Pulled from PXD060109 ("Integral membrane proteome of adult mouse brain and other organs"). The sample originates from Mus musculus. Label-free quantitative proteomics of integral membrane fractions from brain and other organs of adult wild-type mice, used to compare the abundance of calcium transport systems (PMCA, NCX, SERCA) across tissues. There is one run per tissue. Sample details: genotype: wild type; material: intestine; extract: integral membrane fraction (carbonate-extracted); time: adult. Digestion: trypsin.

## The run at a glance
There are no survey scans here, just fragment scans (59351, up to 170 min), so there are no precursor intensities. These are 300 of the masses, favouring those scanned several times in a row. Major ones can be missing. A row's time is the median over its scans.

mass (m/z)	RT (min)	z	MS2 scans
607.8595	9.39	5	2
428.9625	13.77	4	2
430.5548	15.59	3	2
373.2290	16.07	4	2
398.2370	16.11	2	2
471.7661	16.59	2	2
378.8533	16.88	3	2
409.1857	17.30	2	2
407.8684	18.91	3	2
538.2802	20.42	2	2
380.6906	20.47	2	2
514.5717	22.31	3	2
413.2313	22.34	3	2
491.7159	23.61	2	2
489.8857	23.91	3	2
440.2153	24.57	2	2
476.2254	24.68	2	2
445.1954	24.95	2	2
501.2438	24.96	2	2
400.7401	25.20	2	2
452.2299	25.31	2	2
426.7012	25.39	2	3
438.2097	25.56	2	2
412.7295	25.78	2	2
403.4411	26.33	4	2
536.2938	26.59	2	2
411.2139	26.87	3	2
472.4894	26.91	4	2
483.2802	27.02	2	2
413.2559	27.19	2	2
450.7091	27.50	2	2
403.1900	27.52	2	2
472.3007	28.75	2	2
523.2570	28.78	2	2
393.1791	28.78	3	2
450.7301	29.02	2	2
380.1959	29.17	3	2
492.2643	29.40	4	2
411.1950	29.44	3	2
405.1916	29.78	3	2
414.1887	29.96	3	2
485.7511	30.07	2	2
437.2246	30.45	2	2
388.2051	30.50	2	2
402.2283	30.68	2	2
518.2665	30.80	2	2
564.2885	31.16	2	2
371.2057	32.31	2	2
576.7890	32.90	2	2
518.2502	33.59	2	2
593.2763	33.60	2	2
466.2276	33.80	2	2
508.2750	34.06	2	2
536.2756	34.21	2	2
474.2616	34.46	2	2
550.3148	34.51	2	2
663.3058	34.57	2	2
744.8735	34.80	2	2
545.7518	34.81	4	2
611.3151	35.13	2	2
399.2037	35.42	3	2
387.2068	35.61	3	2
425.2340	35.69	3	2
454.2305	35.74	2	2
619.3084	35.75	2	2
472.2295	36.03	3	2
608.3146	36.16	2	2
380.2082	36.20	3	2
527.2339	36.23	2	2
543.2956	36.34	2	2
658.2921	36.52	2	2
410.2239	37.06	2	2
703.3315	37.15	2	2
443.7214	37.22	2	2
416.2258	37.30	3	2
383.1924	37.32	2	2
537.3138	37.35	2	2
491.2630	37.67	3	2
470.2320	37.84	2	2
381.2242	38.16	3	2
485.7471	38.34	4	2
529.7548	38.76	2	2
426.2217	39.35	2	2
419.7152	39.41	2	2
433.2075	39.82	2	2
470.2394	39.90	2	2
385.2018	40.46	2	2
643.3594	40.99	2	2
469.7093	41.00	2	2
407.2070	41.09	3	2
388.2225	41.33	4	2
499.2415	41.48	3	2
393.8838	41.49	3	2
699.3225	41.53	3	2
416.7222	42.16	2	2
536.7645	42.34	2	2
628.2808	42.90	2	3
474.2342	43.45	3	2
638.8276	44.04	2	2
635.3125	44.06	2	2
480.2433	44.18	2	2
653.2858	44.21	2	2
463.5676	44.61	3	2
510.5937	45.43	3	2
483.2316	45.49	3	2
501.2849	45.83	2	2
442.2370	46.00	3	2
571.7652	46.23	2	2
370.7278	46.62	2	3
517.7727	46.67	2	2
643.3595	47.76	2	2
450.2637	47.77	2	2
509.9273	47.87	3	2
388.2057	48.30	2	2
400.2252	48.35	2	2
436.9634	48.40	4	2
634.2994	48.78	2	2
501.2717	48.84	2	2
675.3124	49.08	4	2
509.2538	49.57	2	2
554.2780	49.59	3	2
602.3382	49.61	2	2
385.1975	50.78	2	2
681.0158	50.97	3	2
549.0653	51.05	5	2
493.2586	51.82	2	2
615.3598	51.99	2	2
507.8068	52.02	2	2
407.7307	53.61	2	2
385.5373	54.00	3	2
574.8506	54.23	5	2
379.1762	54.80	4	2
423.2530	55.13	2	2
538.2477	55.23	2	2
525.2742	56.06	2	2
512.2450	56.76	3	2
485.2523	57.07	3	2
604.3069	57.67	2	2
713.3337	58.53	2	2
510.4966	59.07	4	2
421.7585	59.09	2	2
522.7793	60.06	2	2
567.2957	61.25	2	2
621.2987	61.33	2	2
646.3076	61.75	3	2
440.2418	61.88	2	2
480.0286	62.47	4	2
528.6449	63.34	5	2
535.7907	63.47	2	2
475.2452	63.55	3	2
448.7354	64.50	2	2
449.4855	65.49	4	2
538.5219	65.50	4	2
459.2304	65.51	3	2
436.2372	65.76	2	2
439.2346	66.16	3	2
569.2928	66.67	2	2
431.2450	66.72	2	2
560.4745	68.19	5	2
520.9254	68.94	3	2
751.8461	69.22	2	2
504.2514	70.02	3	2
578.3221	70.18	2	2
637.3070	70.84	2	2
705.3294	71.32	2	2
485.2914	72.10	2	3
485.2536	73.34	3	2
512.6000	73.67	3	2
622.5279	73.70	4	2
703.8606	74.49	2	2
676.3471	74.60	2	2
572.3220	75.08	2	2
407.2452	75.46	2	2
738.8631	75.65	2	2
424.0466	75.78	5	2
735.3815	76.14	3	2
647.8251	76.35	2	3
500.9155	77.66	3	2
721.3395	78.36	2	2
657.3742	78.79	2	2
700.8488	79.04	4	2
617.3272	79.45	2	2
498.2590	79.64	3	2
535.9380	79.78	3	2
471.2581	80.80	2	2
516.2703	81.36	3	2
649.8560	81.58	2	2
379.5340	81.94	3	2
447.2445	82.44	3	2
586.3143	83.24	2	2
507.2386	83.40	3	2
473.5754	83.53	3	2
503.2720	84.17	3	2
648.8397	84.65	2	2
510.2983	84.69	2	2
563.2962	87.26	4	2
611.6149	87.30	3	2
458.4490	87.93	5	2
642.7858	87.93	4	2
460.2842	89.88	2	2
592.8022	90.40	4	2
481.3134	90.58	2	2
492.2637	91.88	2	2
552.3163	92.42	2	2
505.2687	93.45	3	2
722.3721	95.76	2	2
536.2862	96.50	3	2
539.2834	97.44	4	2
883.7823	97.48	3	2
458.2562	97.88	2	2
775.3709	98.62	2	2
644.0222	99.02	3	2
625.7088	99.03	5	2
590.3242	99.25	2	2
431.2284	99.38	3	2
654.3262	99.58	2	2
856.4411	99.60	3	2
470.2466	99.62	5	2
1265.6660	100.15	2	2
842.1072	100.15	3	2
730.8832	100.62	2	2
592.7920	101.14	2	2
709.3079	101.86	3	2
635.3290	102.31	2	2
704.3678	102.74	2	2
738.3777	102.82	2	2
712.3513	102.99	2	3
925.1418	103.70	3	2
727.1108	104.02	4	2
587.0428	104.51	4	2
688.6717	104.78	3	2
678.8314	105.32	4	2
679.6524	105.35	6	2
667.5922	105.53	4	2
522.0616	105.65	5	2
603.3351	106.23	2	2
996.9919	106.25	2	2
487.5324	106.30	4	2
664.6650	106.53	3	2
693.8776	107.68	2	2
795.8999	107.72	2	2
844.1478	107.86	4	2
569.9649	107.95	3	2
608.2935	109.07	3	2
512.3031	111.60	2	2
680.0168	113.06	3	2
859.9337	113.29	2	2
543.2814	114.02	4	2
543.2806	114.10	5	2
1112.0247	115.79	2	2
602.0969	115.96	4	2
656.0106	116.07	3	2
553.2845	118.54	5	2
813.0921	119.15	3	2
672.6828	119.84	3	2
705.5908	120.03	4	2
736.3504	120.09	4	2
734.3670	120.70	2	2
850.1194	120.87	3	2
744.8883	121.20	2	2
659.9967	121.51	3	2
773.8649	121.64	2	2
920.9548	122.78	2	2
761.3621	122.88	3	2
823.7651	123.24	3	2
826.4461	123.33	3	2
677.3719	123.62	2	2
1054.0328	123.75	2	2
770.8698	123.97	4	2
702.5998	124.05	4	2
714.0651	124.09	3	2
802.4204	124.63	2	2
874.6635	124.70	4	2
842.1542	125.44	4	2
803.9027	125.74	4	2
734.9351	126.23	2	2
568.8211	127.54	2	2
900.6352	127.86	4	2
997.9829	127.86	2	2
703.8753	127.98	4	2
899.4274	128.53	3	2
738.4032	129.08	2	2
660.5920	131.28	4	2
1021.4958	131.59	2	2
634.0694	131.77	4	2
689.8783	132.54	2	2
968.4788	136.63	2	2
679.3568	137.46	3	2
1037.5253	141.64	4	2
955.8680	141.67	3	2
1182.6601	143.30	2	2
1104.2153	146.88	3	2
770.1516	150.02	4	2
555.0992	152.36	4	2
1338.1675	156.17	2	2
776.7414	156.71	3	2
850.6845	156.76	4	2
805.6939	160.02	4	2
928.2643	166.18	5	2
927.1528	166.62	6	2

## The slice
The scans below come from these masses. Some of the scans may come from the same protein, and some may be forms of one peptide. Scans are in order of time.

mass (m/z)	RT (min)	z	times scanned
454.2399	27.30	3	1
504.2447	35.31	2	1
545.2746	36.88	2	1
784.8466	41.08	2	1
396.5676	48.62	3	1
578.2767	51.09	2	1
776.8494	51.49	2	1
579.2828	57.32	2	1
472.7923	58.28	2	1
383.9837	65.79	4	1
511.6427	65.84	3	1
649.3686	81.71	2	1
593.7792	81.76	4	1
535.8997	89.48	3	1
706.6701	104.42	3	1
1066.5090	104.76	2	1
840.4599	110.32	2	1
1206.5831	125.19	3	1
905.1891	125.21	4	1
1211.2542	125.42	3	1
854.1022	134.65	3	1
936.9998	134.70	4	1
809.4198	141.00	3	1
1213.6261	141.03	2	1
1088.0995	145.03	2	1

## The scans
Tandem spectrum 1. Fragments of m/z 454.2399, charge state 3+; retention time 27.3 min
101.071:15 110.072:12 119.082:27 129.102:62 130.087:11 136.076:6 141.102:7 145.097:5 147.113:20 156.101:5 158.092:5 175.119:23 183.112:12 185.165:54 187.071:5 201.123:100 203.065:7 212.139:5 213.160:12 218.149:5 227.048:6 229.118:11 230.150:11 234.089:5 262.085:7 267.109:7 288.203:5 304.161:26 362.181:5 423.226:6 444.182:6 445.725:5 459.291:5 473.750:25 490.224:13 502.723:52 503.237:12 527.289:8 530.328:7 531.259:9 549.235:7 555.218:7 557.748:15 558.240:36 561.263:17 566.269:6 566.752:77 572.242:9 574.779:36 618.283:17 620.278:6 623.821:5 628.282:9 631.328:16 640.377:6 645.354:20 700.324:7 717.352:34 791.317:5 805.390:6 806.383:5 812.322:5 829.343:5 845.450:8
Call: VLSDTKVDNNQK (confidence 99%)
From: ATP-binding cassette sub-family C member 3 (Abcc3, B2RX12)
Fragment assignments:
- y(1), 147.113
- y(5), 618.283
- y(6), 717.352
- y(7), 845.450
- y(7)++, 423.226
- y(8)++, 473.750
- y(9)++, 531.259
- y(10)++, 574.779
- y(11)++, 631.328
- b(2), 213.160
- y(1)-H2O, 129.102
- y(1)-NH3, 130.087
- y(6)-NH3, 700.324
- y(10)-NH3++, 566.269
- a(2), 185.165
- Q immonium, 101.071

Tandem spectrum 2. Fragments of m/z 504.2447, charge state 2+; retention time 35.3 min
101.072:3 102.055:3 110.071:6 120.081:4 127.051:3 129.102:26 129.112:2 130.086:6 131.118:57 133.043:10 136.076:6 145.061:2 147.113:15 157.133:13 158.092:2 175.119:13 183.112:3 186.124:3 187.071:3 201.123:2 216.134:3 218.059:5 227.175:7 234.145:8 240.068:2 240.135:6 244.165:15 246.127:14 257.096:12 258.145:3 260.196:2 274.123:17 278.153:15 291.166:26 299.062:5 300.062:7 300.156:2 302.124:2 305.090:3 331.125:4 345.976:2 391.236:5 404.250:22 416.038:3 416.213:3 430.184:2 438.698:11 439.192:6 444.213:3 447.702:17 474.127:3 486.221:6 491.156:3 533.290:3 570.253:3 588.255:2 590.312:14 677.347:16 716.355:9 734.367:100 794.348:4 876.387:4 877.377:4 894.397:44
Call: LC[Carbamidomethyl]GSGELGSK (confidence 99%)
From: ATP-binding cassette sub-family C member 3 (Abcc3, B2RX12)
Fragment assignments:
- y(1), 147.113
- y(2), 234.145
- y(3), 291.166
- y(4), 404.250
- y(5), 533.290
- y(6), 590.312
- y(7), 677.347
- y(8), 734.367
- y(9), 894.397
- y(9)++, 447.702
- b(2), 274.123
- y(1)-H2O, 129.102
- y(1)-NH3, 130.086
- y(2)-H2O, 216.134
- y(5)-H2O++, 258.145
- y(8)-H2O, 716.355
- y(9)-H2O, 876.387
- y(9)-NH3, 877.377
- y(9)-H2O++, 438.698
- y(9)-NH3++, 439.192
- a(2), 246.127
- int(GS-H2O), 127.051
- int(GS), 145.061
- int(GE), 187.071
- int(C[Carbamidomethyl]G), 218.059
- int(GEL), 300.156
- int(C[Carbamidomethyl]GS), 305.090
- int(GSGE), 331.125
- E immonium, 102.055
- C(cam) immonium, 133.043

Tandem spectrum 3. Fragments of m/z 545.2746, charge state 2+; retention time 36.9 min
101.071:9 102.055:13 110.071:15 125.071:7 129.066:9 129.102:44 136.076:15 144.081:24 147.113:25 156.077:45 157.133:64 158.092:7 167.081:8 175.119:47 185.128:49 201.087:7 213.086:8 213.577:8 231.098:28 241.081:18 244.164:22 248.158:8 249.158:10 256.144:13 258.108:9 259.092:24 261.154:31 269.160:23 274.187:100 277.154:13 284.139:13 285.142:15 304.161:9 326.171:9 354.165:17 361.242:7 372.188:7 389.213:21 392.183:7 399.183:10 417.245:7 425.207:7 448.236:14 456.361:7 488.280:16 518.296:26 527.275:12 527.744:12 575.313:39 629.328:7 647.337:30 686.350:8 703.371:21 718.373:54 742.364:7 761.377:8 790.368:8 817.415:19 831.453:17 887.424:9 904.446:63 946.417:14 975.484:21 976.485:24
Call: EEIAETGNVK (confidence 99%)
From: ATP-binding cassette sub-family C member 3 (Abcc3, B2RX12)
Fragment assignments:
- y(1), 147.113
- y(4), 417.245
- y(5), 518.296
- y(6), 647.337
- y(7), 718.373
- y(8), 831.453
- b(2), 259.092
- y(1)-H2O, 129.102
- y(6)-H2O, 629.328
- b(2)-H2O, 241.081
- b(3)-H2O, 354.165
- b(4)-H2O, 425.207
- a(1), 102.055
- a(2), 231.098
- int(TGNV), 372.188
Probably co-isolated: IASNQSVDVR/2 at m/z 544.79, with y(1) 175.119, b(2) 185.128, y(2) 274.187, y(3) 389.213, y(4) 488.280, y(5) 575.313, y(6) 703.371, y(7) 817.415, y(8) 904.446, y(9) 975.484

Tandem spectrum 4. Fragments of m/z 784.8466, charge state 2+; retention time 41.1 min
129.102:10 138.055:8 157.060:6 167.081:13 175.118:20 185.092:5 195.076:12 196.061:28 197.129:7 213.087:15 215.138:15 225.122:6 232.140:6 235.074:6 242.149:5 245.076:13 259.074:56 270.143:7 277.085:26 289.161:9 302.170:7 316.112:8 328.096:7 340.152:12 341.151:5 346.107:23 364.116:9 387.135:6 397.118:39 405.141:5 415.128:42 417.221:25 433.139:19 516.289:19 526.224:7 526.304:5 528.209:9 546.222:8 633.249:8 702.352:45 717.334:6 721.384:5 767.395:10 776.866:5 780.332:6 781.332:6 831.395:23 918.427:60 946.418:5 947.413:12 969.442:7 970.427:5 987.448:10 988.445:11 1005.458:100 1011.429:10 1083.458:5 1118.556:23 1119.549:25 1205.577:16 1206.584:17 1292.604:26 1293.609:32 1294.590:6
Call: EM[Oxidation]SSLSSEGEVQNR (confidence 99%)
From: ATP-binding cassette sub-family C member 3 (Abcc3, B2RX12)
Fragment assignments:
- y(1), 175.118
- y(2), 289.161
- y(3), 417.221
- y(4), 516.289
- y(6), 702.352
- y(7), 831.395
- y(8), 918.427
- y(9), 1005.458
- y(11), 1205.577
- y(12), 1292.604
- b(2), 277.085
- b(3), 364.116
- y(9)-H2O, 987.448
- b(2)-CH4SO, 213.087
- b(2)-H2O, 259.074
- b(3)-H2O, 346.107
- b(4)-H2O, 433.139
- b(5)-H2O, 546.222
- b(6)-H2O, 633.249
- int(M[Oxidation]S), 235.074
- int(EGE), 316.112
- y(9)-H2O isotope, 988.445
- y(11) isotope, 1206.584
- y(12) isotope, 1293.609

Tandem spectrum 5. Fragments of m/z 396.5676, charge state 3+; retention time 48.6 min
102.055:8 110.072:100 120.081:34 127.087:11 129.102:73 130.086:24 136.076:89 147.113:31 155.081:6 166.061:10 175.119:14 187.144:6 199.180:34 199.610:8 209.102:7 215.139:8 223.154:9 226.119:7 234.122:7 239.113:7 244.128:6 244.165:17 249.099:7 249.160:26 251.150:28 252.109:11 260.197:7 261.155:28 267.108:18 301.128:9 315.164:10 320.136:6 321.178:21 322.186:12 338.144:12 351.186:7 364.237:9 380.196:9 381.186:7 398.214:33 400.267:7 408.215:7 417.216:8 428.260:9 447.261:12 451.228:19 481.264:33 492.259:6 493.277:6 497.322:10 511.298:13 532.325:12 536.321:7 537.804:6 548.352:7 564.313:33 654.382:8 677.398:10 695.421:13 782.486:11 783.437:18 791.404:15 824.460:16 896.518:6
Call: LLHEALLHNK (confidence 99%)
From: ATP-binding cassette sub-family C member 3 (Abcc3, B2RX12)
Fragment assignments:
- y(1), 147.113
- y(2), 261.155
- y(3), 398.214
- y(3)++, 199.610
- y(4), 511.298
- y(6), 695.421
- y(7), 824.460
- y(8)++, 481.264
- y(8)+++, 321.178
- y(9)++, 537.804
- b(3), 364.237
- b(4), 493.277
- b(5), 564.313
- b(6), 677.398
- y(1)-H2O, 129.102
- y(1)-NH3, 130.086
- y(2)-NH3, 244.128
- y(3)-NH3, 381.186
- a(2), 199.180
- a(5), 536.321
- int(HEA-H2O), 320.136
- int(HEA), 338.144
- int(LHEA), 451.228
- E immonium, 102.055
- H immonium, 110.072

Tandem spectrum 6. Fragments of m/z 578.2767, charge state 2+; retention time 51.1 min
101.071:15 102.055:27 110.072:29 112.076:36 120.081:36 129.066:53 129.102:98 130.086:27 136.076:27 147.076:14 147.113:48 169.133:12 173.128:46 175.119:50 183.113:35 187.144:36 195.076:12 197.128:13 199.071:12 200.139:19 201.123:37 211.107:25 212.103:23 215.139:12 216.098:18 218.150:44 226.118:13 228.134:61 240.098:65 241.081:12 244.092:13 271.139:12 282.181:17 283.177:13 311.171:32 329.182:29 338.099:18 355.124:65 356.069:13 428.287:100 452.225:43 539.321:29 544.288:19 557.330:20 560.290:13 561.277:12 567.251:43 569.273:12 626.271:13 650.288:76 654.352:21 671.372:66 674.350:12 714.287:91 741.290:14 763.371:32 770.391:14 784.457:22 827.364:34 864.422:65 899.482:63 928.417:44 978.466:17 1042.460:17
Call: LNTIM[Oxidation]DYNR (confidence 99%)
From: ATP-binding cassette sub-family C member 3 (Abcc3, B2RX12)
Fragment assignments:
- y(1), 175.119
- y(3), 452.225
- y(4), 567.251
- y(5), 714.287
- y(6), 827.364
- y(7), 928.417
- y(8), 1042.460
- b(2), 228.134
- b(3), 329.182
- y(5)-CH4SO, 650.288
- y(6)-CH4SO, 763.371
- y(7)-CH4SO, 864.422
- y(8)-CH4SO, 978.466
- b(2)-NH3, 211.107
- b(3)-H2O, 311.171
- a(2), 200.139
- parent-H2O++, 569.273
- Y immonium, 136.076

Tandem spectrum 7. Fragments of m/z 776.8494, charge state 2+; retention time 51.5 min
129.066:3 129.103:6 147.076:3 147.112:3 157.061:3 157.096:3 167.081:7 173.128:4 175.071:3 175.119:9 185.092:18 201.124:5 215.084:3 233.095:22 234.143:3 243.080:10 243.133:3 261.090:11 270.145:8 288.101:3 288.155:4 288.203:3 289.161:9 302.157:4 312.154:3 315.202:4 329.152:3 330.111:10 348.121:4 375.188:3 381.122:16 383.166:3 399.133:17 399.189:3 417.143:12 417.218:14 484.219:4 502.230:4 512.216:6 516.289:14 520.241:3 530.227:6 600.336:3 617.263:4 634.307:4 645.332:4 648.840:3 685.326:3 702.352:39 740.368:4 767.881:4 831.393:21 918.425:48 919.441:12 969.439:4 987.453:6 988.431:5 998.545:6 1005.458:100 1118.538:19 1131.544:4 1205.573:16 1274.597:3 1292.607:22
Relative to scan 4, this peptide measures about 15.99 Da lighter. The peaks in common include scan 4's y(3), y(4), y(6), y(7), y(8), y(9), y(11) and y(12). Shifted by that mass: that scan's b(2) to 261.090, b(3) to 348.121.
Call: EMSSLSSEGEVQNR (confidence 99%)
From: ATP-binding cassette sub-family C member 3 (Abcc3, B2RX12)
Fragment assignments:
- y(1), 175.119
- y(2), 289.161
- y(3), 417.218
- y(4), 516.289
- y(5), 645.332
- y(6), 702.352
- y(7), 831.393
- y(8), 918.425
- y(9), 1005.458
- y(10), 1118.538
- y(11), 1205.573
- y(12), 1292.607
- b(2), 261.090
- b(3), 348.121
- y(6)-NH3, 685.326
- y(9)-H2O, 987.453
- y(9)-NH3, 988.431
- y(12)-H2O, 1274.597
- b(2)-H2O, 243.080
- b(3)-H2O, 330.111
- b(4)-H2O, 417.143
- b(5)-H2O, 530.227
- b(6)-H2O, 617.263
- a(2), 233.095
- int(SS-CO), 147.076
- int(SS-H2O), 157.061
- int(SL-CO), 173.128
- int(SS), 175.071
- int(SL), 201.124
- int(SSL-H2O), 270.145
- int(SSL), 288.155
- int(SSLS), 375.188

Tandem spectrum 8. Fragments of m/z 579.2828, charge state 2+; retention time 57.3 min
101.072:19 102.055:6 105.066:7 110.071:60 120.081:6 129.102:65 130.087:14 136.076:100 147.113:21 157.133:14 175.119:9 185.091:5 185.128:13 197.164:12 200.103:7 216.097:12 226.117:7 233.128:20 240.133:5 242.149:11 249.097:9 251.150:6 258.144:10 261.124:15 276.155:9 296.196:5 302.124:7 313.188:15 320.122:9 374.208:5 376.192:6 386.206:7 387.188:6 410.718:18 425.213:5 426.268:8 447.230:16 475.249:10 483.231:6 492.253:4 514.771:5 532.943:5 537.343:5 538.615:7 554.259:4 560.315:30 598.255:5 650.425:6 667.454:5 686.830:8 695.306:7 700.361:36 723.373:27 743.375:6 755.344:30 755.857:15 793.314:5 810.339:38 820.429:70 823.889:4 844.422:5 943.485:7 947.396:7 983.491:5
Call: SSYPYIASNR (confidence 99%)
From: ATP-binding cassette sub-family C member 3 (Abcc3, B2RX12)
Fragment assignments:
- y(1), 175.119
- y(3), 376.192
- y(4), 447.230
- y(5), 560.315
- y(6), 723.373
- y(7), 820.429
- y(7)++, 410.718
- y(8), 983.491
- y(8)++, 492.253
- b(5), 598.255
- b(3)-H2O, 320.122
- int(PYI), 374.208
- int(IASN), 386.206
- Y immonium, 136.076

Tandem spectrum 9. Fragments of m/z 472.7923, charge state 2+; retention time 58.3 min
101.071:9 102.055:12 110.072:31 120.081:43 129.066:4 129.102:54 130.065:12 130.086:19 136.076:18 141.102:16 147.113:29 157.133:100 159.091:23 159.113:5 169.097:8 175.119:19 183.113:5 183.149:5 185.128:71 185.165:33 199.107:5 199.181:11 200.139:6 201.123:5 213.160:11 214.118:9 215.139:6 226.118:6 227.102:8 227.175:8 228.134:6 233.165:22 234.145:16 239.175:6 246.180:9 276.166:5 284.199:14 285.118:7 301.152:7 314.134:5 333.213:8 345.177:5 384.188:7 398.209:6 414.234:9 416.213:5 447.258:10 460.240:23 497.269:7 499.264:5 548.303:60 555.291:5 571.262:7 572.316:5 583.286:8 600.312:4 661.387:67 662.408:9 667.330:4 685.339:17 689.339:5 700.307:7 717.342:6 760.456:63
Call: ALVITNSVK (confidence 99%)
From: ATP-binding cassette sub-family C member 3 (Abcc3, B2RX12)
Fragment assignments:
- y(1), 147.113
- y(2), 246.180
- y(3), 333.213
- y(4), 447.258
- y(5), 548.303
- y(6), 661.387
- y(7), 760.456
- b(2), 185.128
- b(3), 284.199
- y(1)-H2O, 129.102
- y(1)-NH3, 130.086
- a(2), 157.133
- int(LV-CO), 185.165
- int(LV), 213.160
- int(IT), 215.139
- int(NSV), 301.152
- int(ITNS), 416.213

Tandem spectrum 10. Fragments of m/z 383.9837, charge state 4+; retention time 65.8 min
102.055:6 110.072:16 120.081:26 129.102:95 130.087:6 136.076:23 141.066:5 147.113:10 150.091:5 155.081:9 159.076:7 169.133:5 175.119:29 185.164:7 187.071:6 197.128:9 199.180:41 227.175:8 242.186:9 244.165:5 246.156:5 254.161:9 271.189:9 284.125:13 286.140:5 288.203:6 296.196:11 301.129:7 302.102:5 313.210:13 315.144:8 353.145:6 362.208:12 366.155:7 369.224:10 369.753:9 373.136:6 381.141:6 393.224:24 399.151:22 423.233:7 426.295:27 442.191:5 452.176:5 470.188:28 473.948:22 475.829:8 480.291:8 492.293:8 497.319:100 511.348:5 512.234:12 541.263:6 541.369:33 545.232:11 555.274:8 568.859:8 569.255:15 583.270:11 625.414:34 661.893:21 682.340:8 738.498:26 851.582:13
Call: IPGEDAVLLKPRPK (confidence 99%)
From: ATP-binding cassette sub-family C member 3 (Abcc3, B2RX12)
Fragment assignments:
- y(1), 147.113
- y(2), 244.165
- y(4), 497.319
- y(5), 625.414
- y(5)++, 313.210
- y(6), 738.498
- y(6)++, 369.753
- y(7), 851.582
- y(7)++, 426.295
- y(8)++, 475.829
- y(9)++, 511.348
- y(10)++, 568.859
- y(12)++, 661.893
- y(13)+++, 473.948
- b(5), 512.234
- b(6), 583.270
- b(7), 682.340
- y(1)-H2O, 129.102
- y(1)-NH3, 130.087
- y(4)-NH3, 480.291
- a(6), 555.274
- int(PGE), 284.125
- int(DAV), 286.140
- int(GEDA), 373.136
- int(PGED), 399.151
- int(PGEDA), 470.188
- int(PGEDAV), 569.255
- E immonium, 102.055

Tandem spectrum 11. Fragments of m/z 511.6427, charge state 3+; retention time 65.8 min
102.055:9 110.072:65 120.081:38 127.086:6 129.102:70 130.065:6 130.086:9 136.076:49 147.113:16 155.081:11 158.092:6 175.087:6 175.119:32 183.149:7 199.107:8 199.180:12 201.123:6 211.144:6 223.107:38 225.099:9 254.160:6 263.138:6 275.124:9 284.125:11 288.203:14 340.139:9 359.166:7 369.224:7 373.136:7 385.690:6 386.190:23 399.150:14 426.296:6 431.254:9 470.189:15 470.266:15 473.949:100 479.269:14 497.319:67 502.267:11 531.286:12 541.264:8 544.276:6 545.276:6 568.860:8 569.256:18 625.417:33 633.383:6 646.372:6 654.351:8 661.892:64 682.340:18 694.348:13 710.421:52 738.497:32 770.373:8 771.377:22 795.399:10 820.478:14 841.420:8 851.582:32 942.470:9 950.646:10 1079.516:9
The same neutral mass as scan 10, in a different charge state and at about the same time. Recurring here: that scan's y(4), y(5), y(6), y(7), y(7)++, y(10)++, y(12)++ and y(13)+++.
Call: IPGEDAVLLKPRPK (confidence 99%)
From: ATP-binding cassette sub-family C member 3 (Abcc3, B2RX12)
Fragment assignments:
- y(1), 147.113
- y(4), 497.319
- y(5), 625.417
- y(6), 738.497
- y(7), 851.582
- y(7)++, 426.296
- y(8), 950.646
- y(10)++, 568.860
- y(11)++, 633.383
- y(12)++, 661.892
- y(13)++, 710.421
- y(13)+++, 473.949
- b(2), 211.144
- b(7), 682.340
- y(1)-H2O, 129.102
- y(1)-NH3, 130.086
- a(2), 183.149
- int(PGE), 284.125
- int(GEDA), 373.136
- int(PGED), 399.150
- int(PGEDA), 470.189
- int(PGEDAV), 569.256
- E immonium, 102.055

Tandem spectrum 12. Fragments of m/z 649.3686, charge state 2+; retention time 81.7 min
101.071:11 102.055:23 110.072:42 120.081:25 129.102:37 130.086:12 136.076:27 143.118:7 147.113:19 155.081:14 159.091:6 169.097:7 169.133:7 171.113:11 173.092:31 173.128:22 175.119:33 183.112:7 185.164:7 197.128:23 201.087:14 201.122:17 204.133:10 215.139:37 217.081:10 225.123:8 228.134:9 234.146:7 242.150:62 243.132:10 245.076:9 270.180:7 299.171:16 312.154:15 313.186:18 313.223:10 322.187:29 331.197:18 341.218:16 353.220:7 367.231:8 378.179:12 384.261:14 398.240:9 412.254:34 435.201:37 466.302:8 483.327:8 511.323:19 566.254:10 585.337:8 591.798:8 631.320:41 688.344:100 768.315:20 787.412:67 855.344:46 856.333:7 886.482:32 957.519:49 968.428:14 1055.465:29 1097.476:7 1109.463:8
Call: GALVAVVGPVGC[Propionamide]GK (confidence 90%)
From: ATP-binding cassette sub-family C member 3 (Abcc3, B2RX12)
Fragment assignments:
- y(1), 147.113
- y(2), 204.133
- y(3), 378.179
- y(4), 435.201
- y(6), 631.320
- y(7), 688.344
- y(8), 787.412
- y(9), 886.482
- y(10), 957.519
- y(12)++, 585.337
- b(3), 242.150
- b(4), 341.218
- b(5), 412.254
- b(6), 511.323
- y(1)-H2O, 129.102
- y(1)-NH3, 130.086
- a(2), 101.071
- a(4), 313.223
- a(5), 384.261
- a(6), 483.327
- int(VA-CO), 143.118
- int(GP), 155.081
- int(PV-CO), 169.133
- int(VA), 171.113
- int(PV), 197.128
- int(VAV), 270.180
- int(VVGP), 353.220

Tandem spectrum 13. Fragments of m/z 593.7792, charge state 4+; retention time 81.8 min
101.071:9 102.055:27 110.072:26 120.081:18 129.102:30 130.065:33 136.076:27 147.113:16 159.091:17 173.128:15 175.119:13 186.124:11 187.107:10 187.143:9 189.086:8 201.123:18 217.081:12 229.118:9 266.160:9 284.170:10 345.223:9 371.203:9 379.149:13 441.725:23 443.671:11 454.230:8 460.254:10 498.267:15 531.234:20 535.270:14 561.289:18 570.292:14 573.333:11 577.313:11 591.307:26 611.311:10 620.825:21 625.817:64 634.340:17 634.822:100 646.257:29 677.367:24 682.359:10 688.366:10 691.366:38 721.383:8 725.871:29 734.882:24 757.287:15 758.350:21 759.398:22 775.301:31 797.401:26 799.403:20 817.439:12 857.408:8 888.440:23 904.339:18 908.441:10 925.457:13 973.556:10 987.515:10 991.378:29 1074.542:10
Call: RPLEDRDLWSLSEEDC[Carbamidomethyl]SHK (confidence 99%)
From: ATP-binding cassette sub-family C member 3 (Abcc3, B2RX12)
Fragment assignments:
- y(1), 147.113
- y(2), 284.170
- y(3), 371.203
- y(4), 531.234
- y(5), 646.257
- y(6), 775.301
- y(7), 904.339
- y(8), 991.378
- b(5), 611.311
- b(7)++, 441.725
- b(8)++, 498.267
- b(9)++, 591.307
- b(10)++, 634.822
- b(11)++, 691.366
- b(12)++, 734.882
- b(13)++, 799.403
- y(1)-H2O, 129.102
- y(2)-H2O, 266.160
- y(6)-H2O, 757.287
- y(6)-H2O++, 379.149
- y(7)-H2O++, 443.671
- b(3)-H2O++, 175.119
- b(10)-H2O++, 625.817
- b(11)-H2O++, 682.359
- b(12)-H2O++, 725.871
- int(SL-CO), 173.128
- int(SE-CO), 189.086
- int(SL), 201.123
- int(SE), 217.081
- int(DL), 229.118
- E immonium, 102.055
- H immonium, 110.072
- W immonium, 159.091
Probably co-isolated: GKAEEWGVQYVETSAK/3 at m/z 594.63, with b(2) 186.124, y(5) 535.270, y(6) 634.340, b(7) 758.350, y(7) 797.401, b(8) 857.408, y(8) 925.457

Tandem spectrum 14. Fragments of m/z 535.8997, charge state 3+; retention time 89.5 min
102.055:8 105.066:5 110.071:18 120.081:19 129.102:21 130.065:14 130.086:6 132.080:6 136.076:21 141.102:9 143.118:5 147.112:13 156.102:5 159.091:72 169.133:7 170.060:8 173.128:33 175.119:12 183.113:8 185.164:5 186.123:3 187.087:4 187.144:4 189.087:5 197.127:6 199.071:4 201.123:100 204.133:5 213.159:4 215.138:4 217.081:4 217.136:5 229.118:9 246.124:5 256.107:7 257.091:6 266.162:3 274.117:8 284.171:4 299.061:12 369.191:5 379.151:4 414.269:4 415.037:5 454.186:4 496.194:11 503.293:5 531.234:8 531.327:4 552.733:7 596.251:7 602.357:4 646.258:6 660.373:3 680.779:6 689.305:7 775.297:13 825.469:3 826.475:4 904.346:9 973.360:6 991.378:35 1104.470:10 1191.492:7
Compared with scan 13, the neutral mass is about 766.41 Da lighter. Shared peaks include that scan's y(1), y(2), y(4), y(5), y(6), y(7) and y(8).
Call: DLWSLSEEDC[Carbamidomethyl]SHK (confidence 99%)
From: ATP-binding cassette sub-family C member 3 (Abcc3, B2RX12)
Fragment assignments:
- y(1), 147.112
- y(2), 284.171
- y(4), 531.234
- y(5), 646.258
- y(6), 775.297
- y(7), 904.346
- y(8), 991.378
- y(8)++, 496.194
- y(9), 1104.470
- y(9)++, 552.733
- y(10), 1191.492
- y(10)++, 596.251
- b(2), 229.118
- y(1)-H2O, 129.102
- y(1)-NH3, 130.086
- y(2)-H2O, 266.162
- y(6)-H2O++, 379.151
- y(8)-H2O, 973.360
- y(11)-NH3++, 680.779
- a(2), 201.123
- int(SE-CO), 189.087
- int(SE-H2O), 199.071
- int(SE), 217.081
- int(WS-CO), 246.124
- int(WS-H2O), 256.107
- int(WS), 274.117
- E immonium, 102.055
- H immonium, 110.071
- W immonium, 159.091

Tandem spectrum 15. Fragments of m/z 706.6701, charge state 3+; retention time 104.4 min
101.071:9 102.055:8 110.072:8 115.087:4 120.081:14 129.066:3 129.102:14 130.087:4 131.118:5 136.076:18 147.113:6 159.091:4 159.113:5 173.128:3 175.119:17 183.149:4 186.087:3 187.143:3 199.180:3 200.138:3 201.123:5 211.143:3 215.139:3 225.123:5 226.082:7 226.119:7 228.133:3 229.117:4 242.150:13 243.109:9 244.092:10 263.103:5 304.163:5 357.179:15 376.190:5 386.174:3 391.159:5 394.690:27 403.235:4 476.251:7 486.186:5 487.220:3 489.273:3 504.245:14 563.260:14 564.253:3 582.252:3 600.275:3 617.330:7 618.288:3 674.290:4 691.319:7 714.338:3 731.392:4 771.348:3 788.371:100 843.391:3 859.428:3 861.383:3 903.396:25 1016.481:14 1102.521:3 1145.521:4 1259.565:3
Call: IQDFLNQNELDPQC[Carbamidomethyl]VER (confidence 99%)
From: ATP-binding cassette sub-family C member 3 (Abcc3, B2RX12)
Fragment assignments:
- y(1), 175.119
- y(2), 304.163
- y(3), 403.235
- y(4), 563.260
- y(5), 691.319
- y(6), 788.371
- y(6)++, 394.690
- y(7), 903.396
- y(8), 1016.481
- y(9), 1145.521
- y(10), 1259.565
- b(2), 242.150
- b(3), 357.179
- b(4), 504.245
- b(5), 617.330
- b(7), 859.428
- b(9), 1102.521
- y(5)-NH3, 674.290
- y(6)-NH3, 771.348
- y(6)-NH3++, 386.174
- y(9)-H2O++, 564.253
- b(2)-NH3, 225.123
- b(4)-NH3, 487.220
- b(6)-NH3, 714.338
- a(4), 476.251
- int(LN-CO), 200.138
- int(LD-CO), 201.123
- int(PQ), 226.119
- int(LN), 228.133
- int(LD), 229.117
- int(NQ), 243.109
- int(QD), 244.092
- int(DF), 263.103
- int(QDF), 391.159
- Q immonium, 101.071
- E immonium, 102.055
- F immonium, 120.081

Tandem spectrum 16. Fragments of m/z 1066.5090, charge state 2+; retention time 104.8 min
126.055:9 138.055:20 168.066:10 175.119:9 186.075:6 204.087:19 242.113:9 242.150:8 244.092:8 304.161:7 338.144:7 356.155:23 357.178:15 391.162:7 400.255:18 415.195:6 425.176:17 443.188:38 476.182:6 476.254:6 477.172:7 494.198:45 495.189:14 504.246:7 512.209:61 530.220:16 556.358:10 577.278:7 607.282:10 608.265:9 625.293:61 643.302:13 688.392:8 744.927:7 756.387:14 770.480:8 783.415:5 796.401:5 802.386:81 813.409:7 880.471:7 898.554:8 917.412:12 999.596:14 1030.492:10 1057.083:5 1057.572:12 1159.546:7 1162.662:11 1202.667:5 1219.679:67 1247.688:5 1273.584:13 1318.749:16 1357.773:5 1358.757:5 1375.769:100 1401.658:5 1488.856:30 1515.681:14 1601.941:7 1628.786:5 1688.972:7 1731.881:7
Relative to scan 15, the neutral mass is about 14.01 Da heavier. Shared peaks include scan 15's b(2), b(3), b(4), y(1) and y(2). Shifted by that mass: that scan's y(4) to 577.278, y(6) to 802.386, y(7) to 917.412, y(8) to 1030.492, y(9) to 1159.546.
Call: IQDFLNQNELDPQC[Propionamide]VER (confidence 75%)
From: ATP-binding cassette sub-family C member 3 (Abcc3, B2RX12), if the peptide is right
Fragment assignments:
- y(1), 175.119
- y(2), 304.161
- y(4), 577.278
- y(6), 802.386
- y(7), 917.412
- y(8), 1030.492
- y(9), 1159.546
- y(10), 1273.584
- y(11), 1401.658
- y(12), 1515.681
- y(13), 1628.786
- b(2), 242.150
- b(3), 357.178
- b(4), 504.246
- a(4), 476.254

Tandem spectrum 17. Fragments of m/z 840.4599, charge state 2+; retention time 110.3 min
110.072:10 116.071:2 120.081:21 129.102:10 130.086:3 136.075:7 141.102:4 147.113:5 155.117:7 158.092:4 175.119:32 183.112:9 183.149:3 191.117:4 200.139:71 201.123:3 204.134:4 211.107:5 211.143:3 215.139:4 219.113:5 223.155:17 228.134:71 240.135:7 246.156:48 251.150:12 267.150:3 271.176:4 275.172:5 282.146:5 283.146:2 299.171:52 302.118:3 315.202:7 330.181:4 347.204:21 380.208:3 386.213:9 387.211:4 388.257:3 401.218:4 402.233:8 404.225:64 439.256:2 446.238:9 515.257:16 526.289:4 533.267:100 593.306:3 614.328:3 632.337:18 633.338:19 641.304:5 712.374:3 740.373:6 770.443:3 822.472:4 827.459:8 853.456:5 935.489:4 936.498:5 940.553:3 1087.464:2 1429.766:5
Call: HIFDQVIGPEGVLAGK (confidence 99%)
From: ATP-binding cassette sub-family C member 3 (Abcc3, B2RX12)
Fragment assignments:
- y(1), 147.113
- y(2), 204.134
- y(3), 275.172
- y(4), 388.257
- y(8), 770.443
- y(9), 827.459
- y(10), 940.553
- y(14), 1429.766
- b(2), 251.150
- b(5), 641.304
- b(6), 740.373
- b(7), 853.456
- y(1)-H2O, 129.102
- y(1)-NH3, 130.086
- y(13)-NH3++, 633.338
- b(3)-H2O, 380.208
- a(2), 223.155
- a(6), 712.374
- H immonium, 110.072
- F immonium, 120.081

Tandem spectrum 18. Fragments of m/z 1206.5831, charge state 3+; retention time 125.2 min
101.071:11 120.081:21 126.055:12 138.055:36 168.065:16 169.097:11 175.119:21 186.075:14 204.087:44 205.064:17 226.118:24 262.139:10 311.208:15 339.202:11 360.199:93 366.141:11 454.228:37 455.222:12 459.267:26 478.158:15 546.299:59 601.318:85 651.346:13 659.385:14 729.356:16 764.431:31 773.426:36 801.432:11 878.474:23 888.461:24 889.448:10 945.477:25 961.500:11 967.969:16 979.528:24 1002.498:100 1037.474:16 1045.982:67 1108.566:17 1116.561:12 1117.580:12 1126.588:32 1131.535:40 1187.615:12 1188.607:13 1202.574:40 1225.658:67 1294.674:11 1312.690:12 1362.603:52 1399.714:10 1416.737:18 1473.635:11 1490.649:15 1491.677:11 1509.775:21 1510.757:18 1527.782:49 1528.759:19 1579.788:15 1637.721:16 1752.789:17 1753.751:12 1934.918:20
Call: ALELSHLNTFVSSQPAGLDFQC[Carbamidomethyl]AEGGDNLSVGQR (confidence 99%)
From: ATP-binding cassette sub-family C member 3 (Abcc3, B2RX12)
Fragment assignments:
- y(1), 175.119
- y(3), 360.199
- y(4), 459.267
- y(5), 546.299
- y(6), 659.385
- y(7), 773.426
- y(8), 888.461
- y(9), 945.477
- y(10), 1002.498
- y(11), 1131.535
- y(12), 1202.574
- y(13), 1362.603
- y(15), 1637.721
- y(20)++, 1045.982
- b(6), 651.346
- b(7), 764.431
- b(8), 878.474
- b(9), 979.528
- b(10), 1126.588
- b(11), 1225.658
- b(12), 1312.690
- b(13), 1399.714
- b(14), 1527.782
- y(14)-NH3, 1473.635
- y(20)-NH3++, 1037.474
- b(12)-H2O, 1294.674
- b(14)-H2O, 1509.775
- b(14)-NH3, 1510.757
- int(PA), 169.097
- int(QP), 226.118
- int(PAGL), 339.202
- int(PAGLD), 454.228
- Q immonium, 101.071
- F immonium, 120.081
Probably co-isolated: GM[Oxidation]SADPEEYDLADLSSLPEIDK/2 at m/z 1206.05, with b(2) 205.064, y(2) 262.139, b(5) 478.158, y(5) 601.318, y(7) 801.432, y(11) 1187.615

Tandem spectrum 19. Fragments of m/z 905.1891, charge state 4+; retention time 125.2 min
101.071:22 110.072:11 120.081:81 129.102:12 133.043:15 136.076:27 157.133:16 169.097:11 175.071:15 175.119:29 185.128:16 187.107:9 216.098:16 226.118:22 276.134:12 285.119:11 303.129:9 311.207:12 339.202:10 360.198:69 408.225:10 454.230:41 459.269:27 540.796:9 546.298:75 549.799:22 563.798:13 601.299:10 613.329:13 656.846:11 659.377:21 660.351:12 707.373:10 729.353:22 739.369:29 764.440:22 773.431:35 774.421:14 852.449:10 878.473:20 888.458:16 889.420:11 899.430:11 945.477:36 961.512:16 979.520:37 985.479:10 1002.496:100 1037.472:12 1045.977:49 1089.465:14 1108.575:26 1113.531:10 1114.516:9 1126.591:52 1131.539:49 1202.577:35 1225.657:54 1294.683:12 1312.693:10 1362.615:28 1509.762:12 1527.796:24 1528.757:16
Same neutral mass as scan 18, in a different charge state and at about the same time. The peaks in common include scan 18's y(7), y(8), y(9), y(10), y(11), y(12), y(13) and y(20)++.
Call: ALELSHLNTFVSSQPAGLDFQC[Carbamidomethyl]AEGGDNLSVGQR (confidence 99%)
From: ATP-binding cassette sub-family C member 3 (Abcc3, B2RX12)
Fragment assignments:
- y(1), 175.119
- y(3), 360.198
- y(4), 459.269
- y(5), 546.298
- y(6), 659.377
- y(7), 773.431
- y(8), 888.458
- y(9), 945.477
- y(10), 1002.496
- y(11), 1131.539
- y(12), 1202.577
- y(13), 1362.615
- y(20)++, 1045.977
- b(2), 185.128
- b(7), 764.440
- b(8), 878.473
- b(9), 979.520
- b(10), 1126.591
- b(10)++, 563.798
- b(11), 1225.657
- b(11)++, 613.329
- b(12), 1312.693
- b(12)++, 656.846
- b(14), 1527.796
- y(10)-NH3, 985.479
- y(11)-H2O, 1113.531
- y(11)-NH3, 1114.516
- y(20)-NH3++, 1037.472
- b(9)-H2O, 961.512
- b(10)-H2O, 1108.575
- b(12)-H2O, 1294.683
- b(14)-H2O, 1509.762
- a(2), 157.133
- int(PA), 169.097
- int(SS), 175.071
- int(VS), 187.107
- int(NT), 216.098
- int(QP), 226.118
- int(FQ), 276.134
- int(SSQ-H2O), 285.119
- int(SSQ), 303.129
- int(PAGL), 339.202
- int(PAGLD), 454.230
- int(PAGLDF), 601.299
- Q immonium, 101.071
- H immonium, 110.072
- F immonium, 120.081
- C(cam) immonium, 133.043

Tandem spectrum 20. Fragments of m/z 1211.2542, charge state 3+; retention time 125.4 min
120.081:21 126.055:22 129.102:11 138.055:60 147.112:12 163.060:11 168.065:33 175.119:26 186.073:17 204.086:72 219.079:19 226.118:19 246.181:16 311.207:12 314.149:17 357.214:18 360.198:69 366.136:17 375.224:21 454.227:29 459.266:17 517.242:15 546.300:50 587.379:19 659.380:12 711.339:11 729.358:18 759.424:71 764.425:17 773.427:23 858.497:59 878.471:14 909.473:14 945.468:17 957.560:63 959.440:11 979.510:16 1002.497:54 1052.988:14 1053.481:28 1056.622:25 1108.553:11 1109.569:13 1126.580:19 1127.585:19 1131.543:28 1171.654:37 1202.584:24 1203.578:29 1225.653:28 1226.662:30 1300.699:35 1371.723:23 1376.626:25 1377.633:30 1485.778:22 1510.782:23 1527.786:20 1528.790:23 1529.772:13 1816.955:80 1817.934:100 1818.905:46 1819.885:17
Relative to scan 18, the neutral mass is about 14.01 Da heavier. Recurring here: that scan's y(4), y(5), y(6), y(7), y(9), y(10), y(11) and y(12). Shifted by that mass, divided by the ion's charge: scan 18's y(13) to 1376.626, y(20)++ to 1052.988.
Call: ALELSHLNTFVSSQPAGLDFQC[Propionamide]AEGGDNLSVGQR (confidence 90%)
From: ATP-binding cassette sub-family C member 3 (Abcc3, B2RX12)
Fragment assignments:
- y(1), 175.119
- y(3), 360.198
- y(4), 459.266
- y(5), 546.300
- y(6), 659.380
- y(7), 773.427
- y(9), 945.468
- y(10), 1002.497
- y(11), 1131.543
- y(12), 1202.584
- y(13), 1376.626
- y(20)++, 1052.988
- y(26)++, 1377.633
- b(7), 764.425
- b(8), 878.471
- b(9), 979.510
- b(10), 1126.580
- b(11), 1225.653
- b(14), 1527.786
- b(10)-NH3, 1109.569
- b(14)-NH3, 1510.782
- int(PAG), 226.118
- int(LSVG), 357.214
- int(PAGLD), 454.227
- F immonium, 120.081
- y(20)++ isotope, 1053.481
- b(10) isotope, 1127.585
- y(12) isotope, 1203.578
- b(11) isotope, 1226.662
- b(14) isotope, 1528.790

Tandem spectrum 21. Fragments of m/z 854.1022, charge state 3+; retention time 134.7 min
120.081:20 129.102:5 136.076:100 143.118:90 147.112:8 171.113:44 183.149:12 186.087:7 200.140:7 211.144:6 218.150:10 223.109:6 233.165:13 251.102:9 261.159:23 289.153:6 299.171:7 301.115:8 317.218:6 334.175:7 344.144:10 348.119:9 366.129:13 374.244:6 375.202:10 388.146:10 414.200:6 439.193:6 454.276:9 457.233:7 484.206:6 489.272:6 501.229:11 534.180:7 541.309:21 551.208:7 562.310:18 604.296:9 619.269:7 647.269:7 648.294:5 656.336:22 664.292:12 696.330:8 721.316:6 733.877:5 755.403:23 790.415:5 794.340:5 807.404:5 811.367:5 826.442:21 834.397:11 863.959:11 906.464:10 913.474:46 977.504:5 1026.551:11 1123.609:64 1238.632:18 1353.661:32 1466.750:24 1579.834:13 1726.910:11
Call: AVYSDANIFLLDDPLSAVDSHVAK (confidence 99%)
From: ATP-binding cassette sub-family C member 3 (Abcc3, B2RX12)
Fragment assignments:
- y(1), 147.112
- y(2), 218.150
- y(3), 317.218
- y(4), 454.276
- y(5), 541.309
- y(6), 656.336
- y(7), 755.403
- y(8), 826.442
- y(9), 913.474
- y(10), 1026.551
- y(11), 1123.609
- y(11)++, 562.310
- y(12), 1238.632
- y(13), 1353.661
- y(14), 1466.750
- y(14)++, 733.877
- y(15), 1579.834
- y(15)++, 790.415
- y(16), 1726.910
- y(16)++, 863.959
- y(18)++, 977.504
- b(2), 171.113
- b(3), 334.175
- b(7), 721.316
- b(8), 834.397
- y(1)-H2O, 129.102
- y(2)-H2O, 200.140
- a(2), 143.118
- int(PL-CO), 183.149
- int(AN), 186.087
- int(PL), 211.144
- int(YS-CO), 223.109
- int(IF-CO), 233.165
- int(YS), 251.102
- int(IF), 261.159
- int(ANI), 299.171
- int(DAN), 301.115
- int(LDD), 344.144
- int(YSD-H2O), 348.119
- int(YSD), 366.129
- int(IFL), 374.244
- int(NIF), 375.202
- int(SDAN), 388.146
- int(DANI), 414.200
- int(VDSH), 439.193
- int(FLLD), 489.272
- F immonium, 120.081
- Y immonium, 136.076

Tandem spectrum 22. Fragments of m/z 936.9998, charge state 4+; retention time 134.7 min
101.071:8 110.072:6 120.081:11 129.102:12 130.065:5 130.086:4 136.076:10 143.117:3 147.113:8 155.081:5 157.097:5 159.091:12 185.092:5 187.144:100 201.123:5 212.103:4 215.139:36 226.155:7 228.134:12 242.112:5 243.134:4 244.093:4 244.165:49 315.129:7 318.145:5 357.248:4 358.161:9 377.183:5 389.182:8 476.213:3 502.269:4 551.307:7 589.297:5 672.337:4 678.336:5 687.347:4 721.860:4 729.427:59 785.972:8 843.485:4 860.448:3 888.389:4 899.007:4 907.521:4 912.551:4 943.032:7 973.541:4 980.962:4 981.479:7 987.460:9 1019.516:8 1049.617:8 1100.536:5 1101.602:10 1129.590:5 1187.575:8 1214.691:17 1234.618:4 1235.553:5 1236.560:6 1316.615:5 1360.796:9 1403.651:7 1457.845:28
Call: TISPGYAITIHNGTFTWAQDLPPTLHSLNIQIPK (confidence 90%)
From: ATP-binding cassette sub-family C member 3 (Abcc3, B2RX12)
Fragment assignments:
- y(1), 147.113
- y(2), 244.165
- y(3), 357.248
- y(8), 912.551
- y(9), 1049.617
- y(12), 1360.796
- y(13), 1457.845
- y(13)++, 729.427
- y(14)++, 785.972
- y(15)++, 843.485
- y(16)++, 907.521
- y(17)++, 943.032
- b(2), 215.139
- y(1)-H2O, 129.102
- y(1)-NH3, 130.086
- y(2)-H2O, 226.155
- y(16)-NH3++, 899.007
- b(7)-H2O, 672.337
- a(2), 187.144
- int(PG), 155.081
- int(SP-CO), 157.097
- int(SP), 185.092
- int(IS), 201.123
- int(LN), 228.134
- int(SPG), 242.112
- int(QD), 244.093
- int(AQD), 315.129
- int(PGY), 318.145
- int(PGYA), 389.182
- int(PGYAI), 502.269
- Q immonium, 101.071
- H immonium, 110.072
- F immonium, 120.081
- Y immonium, 136.076
- W immonium, 159.091
Probably co-isolated: LEDLSESIVNDFAYMK/2 at m/z 937.45, with b(2) 243.134, b(3) 358.161, y(7) 888.389, y(8) 987.460, y(10) 1187.575, y(11) 1316.615, y(12) 1403.651

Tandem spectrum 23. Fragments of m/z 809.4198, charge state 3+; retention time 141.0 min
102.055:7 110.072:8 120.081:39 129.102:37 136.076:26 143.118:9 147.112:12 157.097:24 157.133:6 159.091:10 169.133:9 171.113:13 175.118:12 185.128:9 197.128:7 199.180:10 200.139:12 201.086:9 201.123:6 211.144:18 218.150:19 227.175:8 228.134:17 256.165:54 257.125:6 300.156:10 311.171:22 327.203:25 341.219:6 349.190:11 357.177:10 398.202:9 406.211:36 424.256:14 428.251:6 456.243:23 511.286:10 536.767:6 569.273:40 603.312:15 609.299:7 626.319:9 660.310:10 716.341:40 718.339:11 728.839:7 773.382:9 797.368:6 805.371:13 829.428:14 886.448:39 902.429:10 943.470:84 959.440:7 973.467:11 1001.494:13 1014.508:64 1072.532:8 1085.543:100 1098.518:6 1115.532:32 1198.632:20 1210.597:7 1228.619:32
Call: GVVAEFDSPVNLIAAGGIFYGMAK (confidence 99%)
From: ATP-binding cassette sub-family C member 3 (Abcc3, B2RX12)
Fragment assignments:
- y(1), 147.112
- y(2), 218.150
- y(3), 349.190
- y(4), 406.211
- y(5), 569.273
- y(6), 716.341
- y(7), 829.428
- y(8), 886.448
- y(9), 943.470
- y(10), 1014.508
- y(11), 1085.543
- y(12), 1198.632
- b(2), 157.097
- b(3), 256.165
- b(4), 327.203
- b(5), 456.243
- b(6), 603.312
- b(7), 718.339
- b(8), 805.371
- b(9), 902.429
- b(10), 1001.494
- b(11), 1115.532
- b(12), 1228.619
- y(2)-H2O, 200.139
- y(2)-NH3, 201.123
- b(11)-NH3, 1098.518
- b(12)-H2O, 1210.597
- a(2), 129.102
- a(5), 428.251
- int(VA-CO), 143.118
- int(IA-CO), 157.133
- int(PV-CO), 169.133
- int(VA), 171.113
- int(IA), 185.128
- int(PV), 197.128
- int(LI-CO), 199.180
- int(AE), 201.086
- int(LI), 227.175
- int(NL), 228.134
- int(AAGG), 257.125
- int(VAE), 300.156
- int(PVN), 311.171
- int(NLI), 341.219
- int(SPVN), 398.202
- int(PVNL), 424.256
- E immonium, 102.055
- F immonium, 120.081
- Y immonium, 136.076

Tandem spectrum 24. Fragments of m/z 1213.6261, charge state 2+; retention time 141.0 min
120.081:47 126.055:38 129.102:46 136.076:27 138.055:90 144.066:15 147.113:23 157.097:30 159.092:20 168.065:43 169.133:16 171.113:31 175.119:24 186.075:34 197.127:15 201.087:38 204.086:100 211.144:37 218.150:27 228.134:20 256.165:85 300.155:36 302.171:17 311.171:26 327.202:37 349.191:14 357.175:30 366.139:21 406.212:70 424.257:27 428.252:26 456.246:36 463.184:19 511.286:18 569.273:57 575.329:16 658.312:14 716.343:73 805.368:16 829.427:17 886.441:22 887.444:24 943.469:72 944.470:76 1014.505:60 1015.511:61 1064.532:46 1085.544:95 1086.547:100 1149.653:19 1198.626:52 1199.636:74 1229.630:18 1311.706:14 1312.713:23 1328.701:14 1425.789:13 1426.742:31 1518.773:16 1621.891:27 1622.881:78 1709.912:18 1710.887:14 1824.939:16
Same neutral mass as scan 23, in a different charge state and at about the same time. Recurring here: that scan's y(5), y(6), y(7), y(8), y(9), y(10), y(11) and y(12).
Call: GVVAEFDSPVNLIAAGGIFYGMAK (confidence 99%)
From: ATP-binding cassette sub-family C member 3 (Abcc3, B2RX12)
Fragment assignments:
- y(1), 147.113
- y(2), 218.150
- y(3), 349.191
- y(4), 406.212
- y(5), 569.273
- y(6), 716.343
- y(7), 829.427
- y(8), 886.441
- y(9), 943.469
- y(10), 1014.505
- y(11), 1085.544
- y(12), 1198.626
- y(13), 1311.706
- b(2), 157.097
- b(3), 256.165
- b(4), 327.202
- b(5), 456.246
- b(8), 805.368
- b(18), 1710.887
- a(2), 129.102
- a(5), 428.252
- int(PV-CO), 169.133
- int(VA), 171.113
- int(PV), 197.127
- int(AE), 201.087
- int(NL), 228.134
- int(VAE), 300.155
- int(PVN), 311.171
- int(PVNL), 424.257
- int(AEFD), 463.184
- F immonium, 120.081
- Y immonium, 136.076
- y(8) isotope, 887.444
- y(9) isotope, 944.470
- y(10) isotope, 1015.511
- y(11) isotope, 1086.547
- y(12) isotope, 1199.636

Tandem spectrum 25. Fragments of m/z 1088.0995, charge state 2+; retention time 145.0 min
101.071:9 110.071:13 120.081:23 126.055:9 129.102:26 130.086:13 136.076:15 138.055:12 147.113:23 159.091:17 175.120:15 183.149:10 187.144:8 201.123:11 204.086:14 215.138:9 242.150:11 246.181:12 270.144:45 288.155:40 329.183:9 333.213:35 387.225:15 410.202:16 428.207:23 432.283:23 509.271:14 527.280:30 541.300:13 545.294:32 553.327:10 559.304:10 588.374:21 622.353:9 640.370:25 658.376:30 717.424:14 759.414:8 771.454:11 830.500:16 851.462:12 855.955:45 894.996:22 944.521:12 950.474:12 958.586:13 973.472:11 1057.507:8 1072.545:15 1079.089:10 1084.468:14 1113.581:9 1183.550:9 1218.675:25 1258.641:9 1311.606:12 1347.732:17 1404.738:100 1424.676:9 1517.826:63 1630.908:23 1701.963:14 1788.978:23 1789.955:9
Call: SSLVSALLGEMEKLEGVVSVK (confidence 99%)
From: ATP-binding cassette sub-family C member 3 (Abcc3, B2RX12)
Fragment assignments:
- y(1), 147.113
- y(2), 246.181
- y(3), 333.213
- y(4), 432.283
- y(6), 588.374
- y(7), 717.424
- y(8), 830.500
- y(9), 958.586
- y(11), 1218.675
- y(12), 1347.732
- y(13), 1404.738
- y(14), 1517.826
- y(14)++, 759.414
- y(15), 1630.908
- y(16), 1701.963
- y(17), 1788.978
- y(17)++, 894.996
- y(18)++, 944.521
- b(3), 288.155
- b(4), 387.225
- b(6), 545.294
- b(7), 658.376
- b(8), 771.454
- y(1)-H2O, 129.102
- y(1)-NH3, 130.086
- b(3)-H2O, 270.144
- b(6)-H2O, 527.280
- b(7)-H2O, 640.370
- parent-H2O++, 1079.089
- int(SL), 201.123

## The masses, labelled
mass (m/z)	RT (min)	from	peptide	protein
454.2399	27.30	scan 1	VLSDTKVDNNQK	Abcc3
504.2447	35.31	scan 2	LC[Carbamidomethyl]GSGELGSK	Abcc3
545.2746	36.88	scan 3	EEIAETGNVK	Abcc3
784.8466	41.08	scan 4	EM[Oxidation]SSLSSEGEVQNR	Abcc3
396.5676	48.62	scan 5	LLHEALLHNK	Abcc3
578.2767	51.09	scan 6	LNTIM[Oxidation]DYNR	Abcc3
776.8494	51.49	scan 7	EMSSLSSEGEVQNR	Abcc3
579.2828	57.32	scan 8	SSYPYIASNR	Abcc3
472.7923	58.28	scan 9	ALVITNSVK	Abcc3
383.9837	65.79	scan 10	IPGEDAVLLKPRPK	Abcc3
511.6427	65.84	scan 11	IPGEDAVLLKPRPK	Abcc3
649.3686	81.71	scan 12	GALVAVVGPVGC[Propionamide]GK	Abcc3
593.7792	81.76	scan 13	RPLEDRDLWSLSEEDC[Carbamidomethyl]SHK	Abcc3
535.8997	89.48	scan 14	DLWSLSEEDC[Carbamidomethyl]SHK	Abcc3
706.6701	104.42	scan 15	IQDFLNQNELDPQC[Carbamidomethyl]VER	Abcc3
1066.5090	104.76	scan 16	IQDFLNQNELDPQC[Propionamide]VER (uncertain)	Abcc3, if the peptide is right
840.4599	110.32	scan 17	HIFDQVIGPEGVLAGK	Abcc3
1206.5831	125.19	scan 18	ALELSHLNTFVSSQPAGLDFQC[Carbamidomethyl]AEGGDNLSVGQR	Abcc3
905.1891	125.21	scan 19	ALELSHLNTFVSSQPAGLDFQC[Carbamidomethyl]AEGGDNLSVGQR	Abcc3
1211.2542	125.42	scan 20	ALELSHLNTFVSSQPAGLDFQC[Propionamide]AEGGDNLSVGQR	Abcc3
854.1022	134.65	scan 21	AVYSDANIFLLDDPLSAVDSHVAK	Abcc3
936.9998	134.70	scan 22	TISPGYAITIHNGTFTWAQDLPPTLHSLNIQIPK	Abcc3
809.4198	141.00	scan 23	GVVAEFDSPVNLIAAGGIFYGMAK	Abcc3
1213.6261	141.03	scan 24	GVVAEFDSPVNLIAAGGIFYGMAK	Abcc3
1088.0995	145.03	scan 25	SSLVSALLGEMEKLEGVVSVK	Abcc3

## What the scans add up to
- Scans 1, 2, 3, 4, 5, 6, 7, 8, 9, 10, 11, 12, 13, 14, 15, 17, 18, 19, 20, 21, 22, 23, 24 and 25: 19 peptides of ATP-binding cassette sub-family C member 3 (Abcc3, B2RX12). These scans cover residues 4-13, 233-251, 279-292, 392-400, 601-617, 619-687, 763-802, 901-914, 942-951, 1039-1048, 1168-1189, 1394-1427, 1480-1488 and 1495-1518 of its 1523 residues. Scan 16 may belong here too.